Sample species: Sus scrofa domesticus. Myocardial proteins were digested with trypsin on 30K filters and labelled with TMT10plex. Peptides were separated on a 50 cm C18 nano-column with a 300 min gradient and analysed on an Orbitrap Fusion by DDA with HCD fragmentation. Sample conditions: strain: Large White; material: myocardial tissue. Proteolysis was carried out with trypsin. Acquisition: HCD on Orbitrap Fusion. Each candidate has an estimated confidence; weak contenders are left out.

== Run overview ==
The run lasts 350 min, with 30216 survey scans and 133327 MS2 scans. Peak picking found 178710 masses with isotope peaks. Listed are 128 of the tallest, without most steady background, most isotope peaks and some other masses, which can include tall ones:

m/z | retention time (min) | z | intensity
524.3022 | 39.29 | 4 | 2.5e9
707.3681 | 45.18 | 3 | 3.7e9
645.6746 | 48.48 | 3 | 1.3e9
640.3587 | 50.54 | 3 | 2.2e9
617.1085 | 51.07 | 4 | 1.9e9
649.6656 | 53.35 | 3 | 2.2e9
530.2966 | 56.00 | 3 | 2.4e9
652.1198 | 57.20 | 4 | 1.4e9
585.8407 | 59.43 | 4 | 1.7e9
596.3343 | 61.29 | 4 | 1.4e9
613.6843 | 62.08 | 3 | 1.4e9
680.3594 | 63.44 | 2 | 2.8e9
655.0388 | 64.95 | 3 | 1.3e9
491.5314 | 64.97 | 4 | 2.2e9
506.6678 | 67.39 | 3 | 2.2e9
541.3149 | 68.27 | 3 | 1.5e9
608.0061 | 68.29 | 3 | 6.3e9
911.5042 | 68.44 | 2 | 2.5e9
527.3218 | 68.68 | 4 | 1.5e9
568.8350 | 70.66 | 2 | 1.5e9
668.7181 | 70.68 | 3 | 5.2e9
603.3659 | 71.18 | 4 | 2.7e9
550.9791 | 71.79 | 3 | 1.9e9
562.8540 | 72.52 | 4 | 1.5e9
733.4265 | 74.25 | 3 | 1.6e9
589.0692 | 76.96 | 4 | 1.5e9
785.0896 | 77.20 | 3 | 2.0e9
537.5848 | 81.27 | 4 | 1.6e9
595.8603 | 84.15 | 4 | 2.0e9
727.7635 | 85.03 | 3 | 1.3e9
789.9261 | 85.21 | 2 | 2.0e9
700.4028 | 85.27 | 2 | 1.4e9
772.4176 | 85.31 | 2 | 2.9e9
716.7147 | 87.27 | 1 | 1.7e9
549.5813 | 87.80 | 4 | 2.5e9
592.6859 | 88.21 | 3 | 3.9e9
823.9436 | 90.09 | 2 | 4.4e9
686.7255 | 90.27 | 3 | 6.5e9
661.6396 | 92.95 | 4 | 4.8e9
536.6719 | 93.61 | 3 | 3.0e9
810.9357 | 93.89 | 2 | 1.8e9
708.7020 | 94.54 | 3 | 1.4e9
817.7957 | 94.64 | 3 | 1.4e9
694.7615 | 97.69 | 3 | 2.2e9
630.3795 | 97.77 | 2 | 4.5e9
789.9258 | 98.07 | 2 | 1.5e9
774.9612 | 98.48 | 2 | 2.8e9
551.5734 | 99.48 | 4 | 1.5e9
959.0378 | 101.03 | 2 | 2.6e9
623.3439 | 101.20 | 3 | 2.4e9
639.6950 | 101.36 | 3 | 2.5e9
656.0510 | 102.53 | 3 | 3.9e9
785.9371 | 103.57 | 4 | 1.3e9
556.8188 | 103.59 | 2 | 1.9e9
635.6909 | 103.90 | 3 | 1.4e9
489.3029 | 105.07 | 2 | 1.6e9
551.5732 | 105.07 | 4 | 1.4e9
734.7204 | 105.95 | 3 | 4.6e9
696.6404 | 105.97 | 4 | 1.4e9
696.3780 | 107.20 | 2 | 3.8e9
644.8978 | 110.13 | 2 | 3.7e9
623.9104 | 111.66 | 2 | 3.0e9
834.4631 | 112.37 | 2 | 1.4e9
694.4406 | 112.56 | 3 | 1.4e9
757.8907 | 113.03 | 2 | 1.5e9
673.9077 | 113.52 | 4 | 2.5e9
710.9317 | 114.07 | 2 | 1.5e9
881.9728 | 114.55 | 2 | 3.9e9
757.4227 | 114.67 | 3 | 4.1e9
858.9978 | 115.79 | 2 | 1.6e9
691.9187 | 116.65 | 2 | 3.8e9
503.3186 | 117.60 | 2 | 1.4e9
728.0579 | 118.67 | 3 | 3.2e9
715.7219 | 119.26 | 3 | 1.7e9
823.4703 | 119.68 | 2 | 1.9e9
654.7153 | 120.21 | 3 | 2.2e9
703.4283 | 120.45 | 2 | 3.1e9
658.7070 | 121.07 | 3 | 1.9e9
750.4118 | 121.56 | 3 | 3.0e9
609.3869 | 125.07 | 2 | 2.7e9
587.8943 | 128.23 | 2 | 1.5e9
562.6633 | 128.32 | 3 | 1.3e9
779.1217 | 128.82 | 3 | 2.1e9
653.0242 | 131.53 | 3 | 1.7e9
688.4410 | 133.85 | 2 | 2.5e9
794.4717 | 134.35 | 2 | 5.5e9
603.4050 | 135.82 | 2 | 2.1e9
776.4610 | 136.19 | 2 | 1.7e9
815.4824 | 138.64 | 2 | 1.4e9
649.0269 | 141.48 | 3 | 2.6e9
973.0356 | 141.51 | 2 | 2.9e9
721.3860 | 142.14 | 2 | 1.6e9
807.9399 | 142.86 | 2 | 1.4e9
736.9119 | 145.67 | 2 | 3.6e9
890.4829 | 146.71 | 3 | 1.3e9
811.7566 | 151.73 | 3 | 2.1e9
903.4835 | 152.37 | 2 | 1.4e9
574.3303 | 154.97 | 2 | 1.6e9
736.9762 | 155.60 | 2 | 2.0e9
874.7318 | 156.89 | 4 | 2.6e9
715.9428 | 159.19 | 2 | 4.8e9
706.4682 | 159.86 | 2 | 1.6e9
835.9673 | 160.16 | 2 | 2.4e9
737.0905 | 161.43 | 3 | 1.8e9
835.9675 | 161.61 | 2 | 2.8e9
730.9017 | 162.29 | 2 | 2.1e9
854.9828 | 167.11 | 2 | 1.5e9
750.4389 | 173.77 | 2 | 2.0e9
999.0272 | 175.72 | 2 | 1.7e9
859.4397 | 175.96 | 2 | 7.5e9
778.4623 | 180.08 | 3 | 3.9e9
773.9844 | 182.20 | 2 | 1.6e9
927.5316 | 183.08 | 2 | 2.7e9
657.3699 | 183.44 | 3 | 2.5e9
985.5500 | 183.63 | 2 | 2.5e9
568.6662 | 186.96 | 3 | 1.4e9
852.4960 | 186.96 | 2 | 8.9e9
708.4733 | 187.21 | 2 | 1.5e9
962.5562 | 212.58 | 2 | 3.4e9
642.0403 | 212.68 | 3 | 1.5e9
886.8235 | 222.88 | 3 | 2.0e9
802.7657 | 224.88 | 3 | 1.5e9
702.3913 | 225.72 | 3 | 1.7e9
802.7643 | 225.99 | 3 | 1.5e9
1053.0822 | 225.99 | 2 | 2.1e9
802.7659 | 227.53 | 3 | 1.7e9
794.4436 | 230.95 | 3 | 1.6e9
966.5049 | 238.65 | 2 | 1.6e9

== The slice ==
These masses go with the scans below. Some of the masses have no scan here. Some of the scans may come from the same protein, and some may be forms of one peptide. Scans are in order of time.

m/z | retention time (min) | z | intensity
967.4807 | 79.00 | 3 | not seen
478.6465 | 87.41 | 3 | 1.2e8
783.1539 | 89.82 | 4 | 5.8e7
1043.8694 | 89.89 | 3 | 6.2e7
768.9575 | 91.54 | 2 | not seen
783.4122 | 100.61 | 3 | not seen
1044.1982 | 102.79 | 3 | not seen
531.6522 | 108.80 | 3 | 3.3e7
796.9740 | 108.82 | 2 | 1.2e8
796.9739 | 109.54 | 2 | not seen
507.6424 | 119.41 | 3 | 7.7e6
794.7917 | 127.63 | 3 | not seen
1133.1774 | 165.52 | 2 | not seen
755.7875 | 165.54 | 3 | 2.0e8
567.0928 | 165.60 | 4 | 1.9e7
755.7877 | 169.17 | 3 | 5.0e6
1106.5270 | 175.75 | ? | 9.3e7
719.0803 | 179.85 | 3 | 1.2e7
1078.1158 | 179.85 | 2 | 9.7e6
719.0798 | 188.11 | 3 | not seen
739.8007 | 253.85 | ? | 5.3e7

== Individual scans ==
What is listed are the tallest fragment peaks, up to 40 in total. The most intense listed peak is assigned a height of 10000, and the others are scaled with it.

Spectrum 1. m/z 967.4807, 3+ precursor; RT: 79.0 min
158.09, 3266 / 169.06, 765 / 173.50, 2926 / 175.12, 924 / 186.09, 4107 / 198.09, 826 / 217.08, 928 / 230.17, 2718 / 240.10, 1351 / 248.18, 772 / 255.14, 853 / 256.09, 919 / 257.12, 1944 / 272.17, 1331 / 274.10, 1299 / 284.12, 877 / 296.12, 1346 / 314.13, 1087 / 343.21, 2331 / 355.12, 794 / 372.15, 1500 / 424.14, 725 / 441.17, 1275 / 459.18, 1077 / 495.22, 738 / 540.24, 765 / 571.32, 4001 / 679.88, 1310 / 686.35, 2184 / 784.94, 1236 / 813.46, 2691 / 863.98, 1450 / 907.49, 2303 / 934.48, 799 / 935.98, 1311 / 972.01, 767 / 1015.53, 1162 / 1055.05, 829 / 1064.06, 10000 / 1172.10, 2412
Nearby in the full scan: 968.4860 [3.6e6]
Top hit: NAADSVSEPSESTGPITVK[TMT6plex]DDVEAPR - 99%
Ion assignments: 158.09 a2, 169.06 b2-NH3, 175.12 y1, 186.09 b2, 217.08 internal SE, 230.17 intact tag, 240.10 b3-NH3, 255.14 y2-NH3, 256.09 internal ADS-H2O, 257.12 b3, 272.17 y2, 274.10 internal ADS, 296.12 internal SEP-H2O, 314.13 internal SEP, 343.21 y3, 355.12 b4-NH3, 372.15 b4, 441.17 b5-H2O, 459.18 b5, 540.24 b6-H2O, 571.32 y5, 679.88 y10++, 686.35 y6, 784.94 y12++, 813.46 y13++, 863.98 y14++, 907.49 y15++, 972.01 y16++, 1015.53 y17++, 1055.05 y18-H2O++, 1064.06 y18++, 1172.10 y20++

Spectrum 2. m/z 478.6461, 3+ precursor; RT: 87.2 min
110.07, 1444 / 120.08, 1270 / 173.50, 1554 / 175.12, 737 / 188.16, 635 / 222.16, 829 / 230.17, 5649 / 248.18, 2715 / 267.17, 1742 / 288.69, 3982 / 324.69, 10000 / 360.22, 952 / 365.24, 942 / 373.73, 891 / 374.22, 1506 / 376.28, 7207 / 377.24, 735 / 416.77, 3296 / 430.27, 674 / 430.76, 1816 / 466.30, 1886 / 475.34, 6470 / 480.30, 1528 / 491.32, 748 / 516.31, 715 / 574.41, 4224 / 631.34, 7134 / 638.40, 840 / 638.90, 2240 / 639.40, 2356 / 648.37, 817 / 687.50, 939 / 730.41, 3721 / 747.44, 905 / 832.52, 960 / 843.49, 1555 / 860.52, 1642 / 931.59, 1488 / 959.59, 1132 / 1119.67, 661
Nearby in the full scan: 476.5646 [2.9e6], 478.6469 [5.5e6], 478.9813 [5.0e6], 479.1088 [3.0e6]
Top hit: [TMT6plex]-FRDVIVVK[TMT6plex] - 99%
Ion assignments: 120.08 imm F, 230.17 intact tag, 267.17 b2++, 324.69 b3++, 374.22 b4++, 376.28 y1, 377.24 b1, 430.76 b5++, 475.34 y2, 480.30 b6++, 516.31 b2-NH3, 574.41 y3, 631.34 b3-NH3, 648.37 b3, 687.50 y4, 730.41 b4-NH3, 747.44 b4, 832.52 a5, 843.49 b5-NH3, 860.52 b5, 931.59 a6, 959.59 b6

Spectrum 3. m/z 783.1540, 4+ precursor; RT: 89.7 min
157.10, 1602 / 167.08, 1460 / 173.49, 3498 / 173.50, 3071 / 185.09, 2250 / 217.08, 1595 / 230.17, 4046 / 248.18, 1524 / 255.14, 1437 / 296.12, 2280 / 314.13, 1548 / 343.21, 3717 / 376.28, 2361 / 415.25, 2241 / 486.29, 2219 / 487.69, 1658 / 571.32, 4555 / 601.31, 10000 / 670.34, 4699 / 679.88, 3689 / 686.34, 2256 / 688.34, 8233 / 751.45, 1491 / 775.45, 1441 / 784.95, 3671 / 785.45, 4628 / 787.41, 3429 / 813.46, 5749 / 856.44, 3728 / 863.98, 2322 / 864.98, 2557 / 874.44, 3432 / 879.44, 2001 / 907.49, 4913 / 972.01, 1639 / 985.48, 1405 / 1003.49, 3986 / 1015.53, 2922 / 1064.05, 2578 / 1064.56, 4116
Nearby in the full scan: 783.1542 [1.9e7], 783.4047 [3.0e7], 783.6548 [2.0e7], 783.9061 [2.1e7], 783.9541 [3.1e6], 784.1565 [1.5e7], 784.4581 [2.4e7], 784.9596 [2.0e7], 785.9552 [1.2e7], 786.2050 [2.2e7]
Compared with scan 1, this peptide measures about 229.17 Da heavier. Recurring here: that scan's y10++, y12++, y13++, y14++, y15++, y16++, y17++ and y18++. Shifted by that mass: scan 1's b2 to 415.25, b3 to 486.29, b4 to 601.31, b5 to 688.34.
Top hit: [TMT6plex]-NAADSVSEPSESTGPITVK[TMT6plex]DDVEAPR - 99%
Ion assignments: 157.10 internal PS-CO, 167.08 internal PS-H2O, 185.09 internal PS, 217.08 internal SE, 230.17 intact tag, 255.14 y2-NH3, 296.12 internal SEP-H2O, 314.13 internal SEP, 343.21 y3, 415.25 b2, 486.29 b3, 571.32 y5, 601.31 b4, 670.34 b5-H2O, 679.88 y10++, 686.34 y6, 688.34 b5, 784.95 y12++, 785.45 y12++ isotope, 787.41 b6, 813.46 y13++, 856.44 b7-H2O, 863.98 y14++, 874.44 b7, 907.49 y15++, 972.01 y16++, 985.48 b8-H2O, 1003.49 b8, 1015.53 y17++, 1064.05 y18++, 1064.56 y18++ isotope

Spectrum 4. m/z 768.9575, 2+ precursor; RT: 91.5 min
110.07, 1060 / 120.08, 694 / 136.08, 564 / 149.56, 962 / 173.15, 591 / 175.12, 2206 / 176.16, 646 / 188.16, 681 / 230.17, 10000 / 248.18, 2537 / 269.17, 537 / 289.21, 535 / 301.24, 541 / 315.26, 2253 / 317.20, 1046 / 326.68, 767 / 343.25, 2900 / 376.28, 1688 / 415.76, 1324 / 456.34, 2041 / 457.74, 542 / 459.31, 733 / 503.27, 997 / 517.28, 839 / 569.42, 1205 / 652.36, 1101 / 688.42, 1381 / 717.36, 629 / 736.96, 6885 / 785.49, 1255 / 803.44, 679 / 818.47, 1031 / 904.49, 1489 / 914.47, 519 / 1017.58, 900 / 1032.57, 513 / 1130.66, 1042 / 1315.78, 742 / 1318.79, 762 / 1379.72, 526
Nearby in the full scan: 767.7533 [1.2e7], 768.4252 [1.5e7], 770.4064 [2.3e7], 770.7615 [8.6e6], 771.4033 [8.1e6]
Top hit: [TMT6plex]-ILITDTQM[Oxidation]K[TMT6plex] - 99%
Ion assignments: 230.17 intact tag, 315.26 a1, 343.25 b1, 376.28 y1, 456.34 b2, 459.31 y2-CH4SO, 569.42 b3, 688.42 y4-CH4SO, 736.96 parent-CH4SO++, 785.49 b5, 803.44 y5-CH4SO, 904.49 y6-CH4SO, 1017.58 y7-CH4SO, 1130.66 y8-CH4SO
Likely also present: [TMT6plex]-SADVDSVVSGTLR (2+), giving 175.12 y1, 503.27 b3, 717.36 b5, 818.47 y8, 1032.57 y10

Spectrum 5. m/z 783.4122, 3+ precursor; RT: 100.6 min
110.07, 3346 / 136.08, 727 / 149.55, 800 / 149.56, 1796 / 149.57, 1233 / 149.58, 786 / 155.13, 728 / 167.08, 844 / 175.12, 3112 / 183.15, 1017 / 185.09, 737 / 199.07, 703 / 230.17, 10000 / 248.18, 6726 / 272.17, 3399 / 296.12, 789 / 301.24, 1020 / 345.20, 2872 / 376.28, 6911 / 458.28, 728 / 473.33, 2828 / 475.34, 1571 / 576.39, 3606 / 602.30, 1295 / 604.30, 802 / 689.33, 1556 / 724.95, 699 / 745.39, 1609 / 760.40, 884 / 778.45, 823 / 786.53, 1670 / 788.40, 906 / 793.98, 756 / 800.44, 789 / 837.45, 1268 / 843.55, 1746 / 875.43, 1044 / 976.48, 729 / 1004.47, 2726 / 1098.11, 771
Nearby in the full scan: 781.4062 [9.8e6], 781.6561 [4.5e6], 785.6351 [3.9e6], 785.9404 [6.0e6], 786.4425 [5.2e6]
Top hit: [TMT6plex]-N[Deamidated]AADSVSEPSESTGPITVK[TMT6plex] - 99%
Ion assignments: 230.17 intact tag, 345.20 b1, 376.28 y1, 475.34 y2, 576.39 y3, 602.30 b4, 689.33 b5, 760.40 a6, 786.53 y5, 788.40 b6, 843.55 y6, 875.43 b7, 976.48 a8, 1004.47 b8

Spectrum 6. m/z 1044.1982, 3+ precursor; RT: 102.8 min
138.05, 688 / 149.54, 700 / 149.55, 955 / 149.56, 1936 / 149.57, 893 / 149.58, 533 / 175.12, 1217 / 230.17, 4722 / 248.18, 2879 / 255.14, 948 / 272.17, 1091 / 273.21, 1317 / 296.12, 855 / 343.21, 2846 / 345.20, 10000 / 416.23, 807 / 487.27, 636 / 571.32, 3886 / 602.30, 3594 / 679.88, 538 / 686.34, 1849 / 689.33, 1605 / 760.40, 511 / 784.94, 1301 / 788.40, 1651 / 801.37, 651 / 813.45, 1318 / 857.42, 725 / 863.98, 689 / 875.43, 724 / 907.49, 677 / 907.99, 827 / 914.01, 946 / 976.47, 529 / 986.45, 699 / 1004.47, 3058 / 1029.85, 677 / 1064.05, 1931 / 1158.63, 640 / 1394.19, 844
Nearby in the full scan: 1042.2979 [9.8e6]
Relative to scan 3, the neutral mass is about 0.99 Da heavier. The peaks in common include scan 3's y5, y6, y10++, y12++, y13++, y14++, y15++ and y18++. Moved by the same mass: scan 3's b2 to 416.23, b3 to 487.27, b4 to 602.30, b5 to 689.33, b6 to 788.40.
Top hit: [TMT6plex]-N[Deamidated]AADSVSEPSESTGPITVK[TMT6plex]DDVEAPR - 99%
Ion assignments: 175.12 y1, 230.17 intact tag, 255.14 y2-NH3, 272.17 y2, 343.21 y3, 345.20 b1, 416.23 b2, 487.27 b3, 571.32 y5, 602.30 b4, 679.88 y10++, 686.34 y6, 689.33 b5, 760.40 a6, 784.94 y12++, 788.40 b6, 801.37 y7, 813.45 y13++, 857.42 b7-H2O, 863.98 y14++, 875.43 b7, 907.49 y15++, 907.99 y15++ isotope, 976.47 a8, 986.45 b8-H2O, 1004.47 b8, 1064.05 y18++, 1158.63 y8

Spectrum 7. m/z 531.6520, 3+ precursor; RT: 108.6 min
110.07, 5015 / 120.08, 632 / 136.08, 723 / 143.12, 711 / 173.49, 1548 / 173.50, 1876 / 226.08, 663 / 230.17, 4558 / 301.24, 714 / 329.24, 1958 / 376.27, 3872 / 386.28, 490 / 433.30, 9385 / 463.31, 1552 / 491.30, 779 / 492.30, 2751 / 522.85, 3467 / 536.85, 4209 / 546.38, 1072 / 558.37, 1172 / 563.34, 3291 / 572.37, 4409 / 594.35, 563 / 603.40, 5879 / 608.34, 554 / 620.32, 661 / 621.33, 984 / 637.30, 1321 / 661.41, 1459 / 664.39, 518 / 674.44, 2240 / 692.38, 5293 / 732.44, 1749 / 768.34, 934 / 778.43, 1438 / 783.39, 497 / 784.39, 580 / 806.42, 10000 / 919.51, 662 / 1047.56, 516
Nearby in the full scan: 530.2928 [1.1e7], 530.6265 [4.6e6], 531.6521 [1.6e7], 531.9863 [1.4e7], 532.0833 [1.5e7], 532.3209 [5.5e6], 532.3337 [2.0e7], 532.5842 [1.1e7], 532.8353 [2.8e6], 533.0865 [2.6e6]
Top hit: [TMT6plex]-VYAENIAGIGK[TMT6plex] - 99%
Ion assignments: 136.08 imm Y, 230.17 intact tag, 301.24 a1, 329.24 b1, 376.27 y1, 433.30 y2, 492.30 b2, 546.38 y3, 563.34 b3, 603.40 y4, 664.39 a4, 674.44 y5, 692.38 b4, 778.43 a5, 806.42 b5, 919.51 b6, 1047.56 b8

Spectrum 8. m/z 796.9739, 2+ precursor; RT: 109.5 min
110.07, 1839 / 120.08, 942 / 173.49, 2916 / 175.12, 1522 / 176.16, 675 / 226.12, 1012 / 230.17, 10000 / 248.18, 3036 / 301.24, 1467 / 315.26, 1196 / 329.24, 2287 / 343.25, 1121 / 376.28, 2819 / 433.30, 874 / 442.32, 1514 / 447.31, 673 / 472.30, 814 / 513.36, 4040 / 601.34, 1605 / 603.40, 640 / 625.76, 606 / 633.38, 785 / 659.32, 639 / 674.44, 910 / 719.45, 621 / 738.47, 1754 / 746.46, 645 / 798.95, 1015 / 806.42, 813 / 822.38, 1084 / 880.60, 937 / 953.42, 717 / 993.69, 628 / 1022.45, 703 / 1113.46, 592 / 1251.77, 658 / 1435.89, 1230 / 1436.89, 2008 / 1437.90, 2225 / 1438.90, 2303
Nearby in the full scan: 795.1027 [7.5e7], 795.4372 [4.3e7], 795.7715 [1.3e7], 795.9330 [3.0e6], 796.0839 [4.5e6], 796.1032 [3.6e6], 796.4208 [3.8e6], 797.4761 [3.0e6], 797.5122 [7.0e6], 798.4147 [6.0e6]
Same neutral mass as scan 7, in a different charge state. The peaks in common include that scan's b1, b5, y1, y2, y4 and y5.
Top hit: [TMT6plex]-VYAENIAGIGK[TMT6plex] - 99%
Ion assignments: 230.17 intact tag, 301.24 a1, 329.24 b1, 376.28 y1, 433.30 y2, 603.40 y4, 674.44 y5, 806.42 b5
Likely also present: [TMT6plex]-IEEIFK[TMT6plex]K[TMT6plex] (2+), giving 472.30 b2, 601.34 b3, 880.60 y3, 993.69 y4, 1251.77 y6

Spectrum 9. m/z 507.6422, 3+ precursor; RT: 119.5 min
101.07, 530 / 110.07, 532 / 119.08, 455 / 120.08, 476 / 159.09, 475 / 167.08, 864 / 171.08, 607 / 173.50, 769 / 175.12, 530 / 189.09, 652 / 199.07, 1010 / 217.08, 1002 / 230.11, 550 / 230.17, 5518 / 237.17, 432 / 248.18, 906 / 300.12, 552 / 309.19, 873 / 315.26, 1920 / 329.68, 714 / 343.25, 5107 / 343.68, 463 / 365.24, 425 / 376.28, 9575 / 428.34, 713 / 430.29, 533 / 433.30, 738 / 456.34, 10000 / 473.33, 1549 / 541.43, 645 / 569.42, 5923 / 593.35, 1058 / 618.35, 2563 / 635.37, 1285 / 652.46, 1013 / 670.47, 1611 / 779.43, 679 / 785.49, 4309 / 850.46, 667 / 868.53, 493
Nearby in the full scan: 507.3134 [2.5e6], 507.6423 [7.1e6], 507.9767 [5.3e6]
Against scan 4, the neutral mass is about 16.00 Da lighter. Shared peaks include scan 4's b1, b2, b3, b5 and y1.
Top hit: [TMT6plex]-ILITDTQMK[TMT6plex] - 99%
Ion assignments: 101.07 imm Q, 189.09 internal TD-CO, 199.07 internal TD-H2O, 217.08 internal TD, 230.11 internal TQ, 230.17 intact tag, 315.26 a1, 343.25 b1, 376.28 y1, 428.34 a2, 456.34 b2, 541.43 a3, 569.42 b3, 618.35 y3-NH3, 635.37 y3, 652.46 b4-H2O, 670.47 b4, 785.49 b5, 868.53 b6-H2O

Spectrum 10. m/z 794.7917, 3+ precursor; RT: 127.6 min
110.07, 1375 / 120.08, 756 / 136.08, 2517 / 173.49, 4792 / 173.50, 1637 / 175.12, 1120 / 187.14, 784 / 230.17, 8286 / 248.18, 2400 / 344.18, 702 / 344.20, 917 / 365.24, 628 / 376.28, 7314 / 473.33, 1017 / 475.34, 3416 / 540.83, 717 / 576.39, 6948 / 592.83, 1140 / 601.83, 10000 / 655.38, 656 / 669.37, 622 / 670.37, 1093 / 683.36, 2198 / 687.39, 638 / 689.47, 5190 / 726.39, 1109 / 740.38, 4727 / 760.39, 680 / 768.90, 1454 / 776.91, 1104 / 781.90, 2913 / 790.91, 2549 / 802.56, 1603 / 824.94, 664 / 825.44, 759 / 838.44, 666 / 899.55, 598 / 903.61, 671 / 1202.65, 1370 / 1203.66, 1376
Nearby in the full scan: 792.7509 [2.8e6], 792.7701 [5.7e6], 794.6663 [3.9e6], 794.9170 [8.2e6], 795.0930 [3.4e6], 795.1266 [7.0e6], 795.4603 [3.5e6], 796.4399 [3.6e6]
Top hit: [TMT6plex]-ARTEIVSTDYNTLLTVK[TMT6plex] - 99%
Ion assignments: 136.08 imm Y, 230.17 intact tag, 344.18 internal TEI, 344.20 b4++, 376.28 y1, 475.34 y2, 576.39 y3, 592.83 b9-H2O++, 601.83 b9++, 670.37 b4-NH3, 683.36 b10++, 687.39 b4, 689.47 y4, 740.38 b11++, 781.90 b12-H2O++, 790.91 b12++, 802.56 y5, 838.44 b13-H2O++, 899.55 b6, 903.61 y6, 1202.65 b9, 1203.66 b9 isotope

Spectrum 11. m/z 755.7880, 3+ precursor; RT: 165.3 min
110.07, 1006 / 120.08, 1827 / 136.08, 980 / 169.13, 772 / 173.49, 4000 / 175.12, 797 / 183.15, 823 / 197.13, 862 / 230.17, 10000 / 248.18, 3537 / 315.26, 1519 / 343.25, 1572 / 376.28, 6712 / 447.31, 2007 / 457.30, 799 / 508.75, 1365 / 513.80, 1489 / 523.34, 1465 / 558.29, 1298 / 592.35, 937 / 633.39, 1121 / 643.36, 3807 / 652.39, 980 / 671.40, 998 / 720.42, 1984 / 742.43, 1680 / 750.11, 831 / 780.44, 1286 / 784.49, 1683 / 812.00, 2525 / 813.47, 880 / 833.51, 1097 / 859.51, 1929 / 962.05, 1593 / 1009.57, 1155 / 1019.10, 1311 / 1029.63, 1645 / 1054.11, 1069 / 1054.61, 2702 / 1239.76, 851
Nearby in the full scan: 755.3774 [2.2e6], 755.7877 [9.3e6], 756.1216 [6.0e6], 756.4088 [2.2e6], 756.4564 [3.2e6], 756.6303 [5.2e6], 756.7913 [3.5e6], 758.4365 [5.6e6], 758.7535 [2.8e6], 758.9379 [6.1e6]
Top hit: [TMT6plex]-INADVAGRPLPVISWAK[TMT6plex] - 99%
Ion assignments: 169.13 internal PV-CO, 197.13 internal PV, 230.17 intact tag, 315.26 a1, 343.25 b1, 376.28 y1, 447.31 y2, 457.30 b2, 513.80 b8++, 633.39 y3, 643.36 b4, 720.42 y4, 742.43 b5, 750.11 parent-NH3+++, 812.00 y13++, 813.47 b6, 833.51 y5, 962.05 y16++, 1009.57 b8-NH3, 1029.63 y7, 1239.76 y9

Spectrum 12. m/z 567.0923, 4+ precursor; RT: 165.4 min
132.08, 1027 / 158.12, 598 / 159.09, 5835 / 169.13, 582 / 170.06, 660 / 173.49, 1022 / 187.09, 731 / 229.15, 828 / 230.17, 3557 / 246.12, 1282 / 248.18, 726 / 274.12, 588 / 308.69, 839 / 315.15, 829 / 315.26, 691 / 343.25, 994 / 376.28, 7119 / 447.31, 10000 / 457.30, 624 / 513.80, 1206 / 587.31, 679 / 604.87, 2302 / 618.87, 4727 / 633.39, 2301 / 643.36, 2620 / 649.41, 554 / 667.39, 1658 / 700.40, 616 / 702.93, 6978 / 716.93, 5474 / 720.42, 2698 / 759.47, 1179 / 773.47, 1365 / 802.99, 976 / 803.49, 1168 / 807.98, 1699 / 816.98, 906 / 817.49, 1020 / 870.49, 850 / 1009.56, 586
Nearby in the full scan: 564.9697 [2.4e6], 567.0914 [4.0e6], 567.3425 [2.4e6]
Same neutral mass as scan 11, at another charge and at about the same time. The peaks in common include scan 11's b1, b2, b4, b8++, y1, y2, y3 and y4.
Top hit: [TMT6plex]-INADVAGRPLPVISWAK[TMT6plex] - 99%
Ion assignments: 159.09 imm W, 230.17 intact tag, 246.12 internal SW-CO, 274.12 internal SW, 308.69 y3-NH3++, 315.26 a1, 343.25 b1, 376.28 y1, 447.31 y2, 457.30 b2, 513.80 b8++, 618.87 b10++, 633.39 y3, 643.36 b4, 667.39 b11++, 716.93 b12++, 720.42 y4, 773.47 b13++, 803.49 y13-NH3++, 807.98 b14-H2O++, 816.98 b14++, 817.49 b14++ isotope, 870.49 b7, 1009.56 b8-NH3

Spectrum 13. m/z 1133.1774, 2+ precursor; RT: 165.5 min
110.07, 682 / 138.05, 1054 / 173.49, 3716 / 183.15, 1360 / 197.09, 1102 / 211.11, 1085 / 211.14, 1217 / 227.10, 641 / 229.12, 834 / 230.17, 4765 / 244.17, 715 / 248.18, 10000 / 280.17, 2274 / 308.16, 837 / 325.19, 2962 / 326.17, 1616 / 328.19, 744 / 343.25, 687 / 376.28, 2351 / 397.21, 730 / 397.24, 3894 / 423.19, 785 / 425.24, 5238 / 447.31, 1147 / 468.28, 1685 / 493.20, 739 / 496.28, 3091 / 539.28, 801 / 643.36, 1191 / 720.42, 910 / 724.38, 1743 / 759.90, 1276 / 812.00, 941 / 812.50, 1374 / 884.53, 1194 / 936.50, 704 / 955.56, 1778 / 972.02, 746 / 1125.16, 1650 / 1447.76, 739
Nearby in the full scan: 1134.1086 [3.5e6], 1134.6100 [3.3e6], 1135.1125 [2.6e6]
Same neutral mass as scan 12, at another charge and at about the same time. The peaks in common include scan 12's b1, b4, y1, y2 and y4.
Top hit: [TMT6plex]-INADVAGRPLPVISWAK[TMT6plex] - 90%
Ion assignments: 230.17 intact tag, 343.25 b1, 376.28 y1, 447.31 y2, 643.36 b4, 720.42 y4, 812.00 y13++, 812.50 y13++ isotope

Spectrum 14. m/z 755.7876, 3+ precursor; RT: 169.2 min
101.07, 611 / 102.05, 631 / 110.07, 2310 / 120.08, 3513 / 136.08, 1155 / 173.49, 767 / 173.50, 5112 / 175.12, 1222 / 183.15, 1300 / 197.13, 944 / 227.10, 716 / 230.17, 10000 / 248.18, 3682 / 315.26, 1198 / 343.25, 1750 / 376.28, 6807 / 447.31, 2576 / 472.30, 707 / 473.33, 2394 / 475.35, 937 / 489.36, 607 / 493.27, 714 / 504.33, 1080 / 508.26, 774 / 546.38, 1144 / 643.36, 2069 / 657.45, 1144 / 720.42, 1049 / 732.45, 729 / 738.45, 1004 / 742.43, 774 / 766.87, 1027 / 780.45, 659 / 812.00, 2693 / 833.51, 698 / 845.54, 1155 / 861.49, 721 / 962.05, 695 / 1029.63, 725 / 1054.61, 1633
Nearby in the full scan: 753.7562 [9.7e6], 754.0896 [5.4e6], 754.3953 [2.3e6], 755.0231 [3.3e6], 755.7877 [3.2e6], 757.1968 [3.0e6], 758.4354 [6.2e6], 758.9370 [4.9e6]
The same neutral mass as scan 13, in a different charge state, but 4 min later. Recurring here: scan 13's b1, b4, y1, y2, y4 and y13++.
Top hit: [TMT6plex]-INADVAGRPLPVISWAK[TMT6plex] - 99%
Ion assignments: 230.17 intact tag, 315.26 a1, 343.25 b1, 376.28 y1, 447.31 y2, 643.36 b4, 720.42 y4, 742.43 b5, 812.00 y13++, 833.51 y5, 962.05 y16++, 1029.63 y7

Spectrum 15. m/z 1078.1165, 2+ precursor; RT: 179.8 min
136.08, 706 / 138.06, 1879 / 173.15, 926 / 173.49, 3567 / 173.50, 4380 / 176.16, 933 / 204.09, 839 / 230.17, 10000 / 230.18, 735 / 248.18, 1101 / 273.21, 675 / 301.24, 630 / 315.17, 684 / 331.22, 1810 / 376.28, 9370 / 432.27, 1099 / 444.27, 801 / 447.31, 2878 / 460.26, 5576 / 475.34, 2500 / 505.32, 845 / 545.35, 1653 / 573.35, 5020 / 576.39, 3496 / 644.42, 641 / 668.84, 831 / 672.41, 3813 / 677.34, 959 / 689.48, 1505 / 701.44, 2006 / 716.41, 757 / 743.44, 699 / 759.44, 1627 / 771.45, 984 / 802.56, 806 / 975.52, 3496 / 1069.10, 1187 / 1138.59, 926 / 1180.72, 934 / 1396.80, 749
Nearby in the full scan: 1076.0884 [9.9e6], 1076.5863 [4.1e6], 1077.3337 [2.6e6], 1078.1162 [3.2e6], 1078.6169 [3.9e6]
Relative to scan 10, this peptide measures about 227.13 Da lighter. Recurring here: that scan's y1, y2, y3, y4 and y5. Shifted by that mass: scan 10's b4 to 460.26 (b2 here), b6 to 672.41 (b4 here), b9 to 975.52 (b7 here).
Top hit: [TMT6plex]-TEIVSTDYNTLLTVK[TMT6plex] - 99%
Ion assignments: 136.08 imm Y, 230.17 intact tag, 331.22 b1, 376.28 y1, 432.27 a2, 460.26 b2, 475.34 y2, 545.35 a3, 573.35 b3, 576.39 y3, 644.42 a4, 672.41 b4, 689.48 y4, 759.44 b5, 802.56 y5, 975.52 b7, 1069.10 parent-H2O++, 1138.59 b8, 1180.72 y8, 1396.80 y10

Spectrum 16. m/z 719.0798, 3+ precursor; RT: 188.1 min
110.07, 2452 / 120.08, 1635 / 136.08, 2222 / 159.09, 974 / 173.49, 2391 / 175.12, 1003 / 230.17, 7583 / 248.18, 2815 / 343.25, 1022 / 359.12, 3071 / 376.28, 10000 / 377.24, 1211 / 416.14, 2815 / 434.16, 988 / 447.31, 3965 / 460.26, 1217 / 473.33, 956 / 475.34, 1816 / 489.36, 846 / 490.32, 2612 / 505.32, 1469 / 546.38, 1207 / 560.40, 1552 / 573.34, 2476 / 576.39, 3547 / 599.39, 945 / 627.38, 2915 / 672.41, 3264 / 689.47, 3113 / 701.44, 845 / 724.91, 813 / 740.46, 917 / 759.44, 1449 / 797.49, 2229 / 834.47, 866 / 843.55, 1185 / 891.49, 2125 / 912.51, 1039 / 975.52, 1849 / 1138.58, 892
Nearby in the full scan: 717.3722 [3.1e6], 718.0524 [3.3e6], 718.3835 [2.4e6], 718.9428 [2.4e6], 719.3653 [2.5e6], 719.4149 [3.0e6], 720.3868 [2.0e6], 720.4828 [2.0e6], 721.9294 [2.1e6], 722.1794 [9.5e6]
The same neutral mass as scan 15, at another charge, but 8 min later. Recurring here: scan 15's b4, b5, b7, b8, y1, y2, y3 and y4.
Top hit: [TMT6plex]-TEIVSTDYNTLLTVK[TMT6plex] - 99%
Ion assignments: 136.08 imm Y, 230.17 intact tag, 376.28 y1, 460.26 b2, 475.34 y2, 573.34 b3, 576.39 y3, 672.41 b4, 689.47 y4, 759.44 b5, 975.52 b7, 1138.58 b8

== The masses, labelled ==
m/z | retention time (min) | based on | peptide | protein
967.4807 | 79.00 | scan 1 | NAADSVSEPSESTGPITVK[TMT6plex]DDVEAPR | Titin (A0A8D1CN76)
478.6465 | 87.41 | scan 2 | [TMT6plex]-FRDVIVVK[TMT6plex] | Titin (A0A8D1CN76)
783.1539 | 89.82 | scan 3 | [TMT6plex]-NAADSVSEPSESTGPITVK[TMT6plex]DDVEAPR | Titin (A0A8D1CN76)
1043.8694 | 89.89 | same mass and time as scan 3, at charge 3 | [TMT6plex]-NAADSVSEPSESTGPITVK[TMT6plex]DDVEAPR | Titin (A0A8D1CN76)
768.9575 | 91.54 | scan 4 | [TMT6plex]-ILITDTQM[Oxidation]K[TMT6plex] | Titin (A0A8D1CN76)
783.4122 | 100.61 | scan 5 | [TMT6plex]-N[Deamidated]AADSVSEPSESTGPITVK[TMT6plex] | Titin (A0A8D1CN76)
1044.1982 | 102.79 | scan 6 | [TMT6plex]-N[Deamidated]AADSVSEPSESTGPITVK[TMT6plex]DDVEAPR | Titin (A0A8D1CN76)
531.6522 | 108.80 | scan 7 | [TMT6plex]-VYAENIAGIGK[TMT6plex] | Titin (A0A8D1CN76)
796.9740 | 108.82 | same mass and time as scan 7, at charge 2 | [TMT6plex]-VYAENIAGIGK[TMT6plex] | Titin (A0A8D1CN76)
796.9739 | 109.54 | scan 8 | [TMT6plex]-VYAENIAGIGK[TMT6plex] | Titin (A0A8D1CN76)
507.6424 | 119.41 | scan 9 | [TMT6plex]-ILITDTQMK[TMT6plex] | Titin (A0A8D1CN76)
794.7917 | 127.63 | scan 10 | [TMT6plex]-ARTEIVSTDYNTLLTVK[TMT6plex] | Titin (A0A8D1CN76)
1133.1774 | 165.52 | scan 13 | [TMT6plex]-INADVAGRPLPVISWAK[TMT6plex] | Titin (A0A8D1CN76)
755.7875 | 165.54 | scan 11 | [TMT6plex]-INADVAGRPLPVISWAK[TMT6plex] | Titin (A0A8D1CN76)
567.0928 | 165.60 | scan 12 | [TMT6plex]-INADVAGRPLPVISWAK[TMT6plex] | Titin (A0A8D1CN76)
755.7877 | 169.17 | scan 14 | [TMT6plex]-INADVAGRPLPVISWAK[TMT6plex] | Titin (A0A8D1CN76)
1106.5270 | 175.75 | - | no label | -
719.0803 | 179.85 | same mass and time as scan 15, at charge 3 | [TMT6plex]-TEIVSTDYNTLLTVK[TMT6plex] | Titin (A0A8D1CN76)
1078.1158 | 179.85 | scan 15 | [TMT6plex]-TEIVSTDYNTLLTVK[TMT6plex] | Titin (A0A8D1CN76)
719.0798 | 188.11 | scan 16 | [TMT6plex]-TEIVSTDYNTLLTVK[TMT6plex] | Titin (A0A8D1CN76)
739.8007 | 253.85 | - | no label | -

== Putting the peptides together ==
- Scans 1, 2, 3, 4, 5, 6, 7, 8, 9, 10, 11, 12, 13, 14, 15 and 16: 8 peptides of Titin (A0A8D1CN76). These scans cover residues 19236-19244, 19258-19268, 19360-19385, 19392-19399, 19406-19422 and 19431-19447 of its 27023 residues.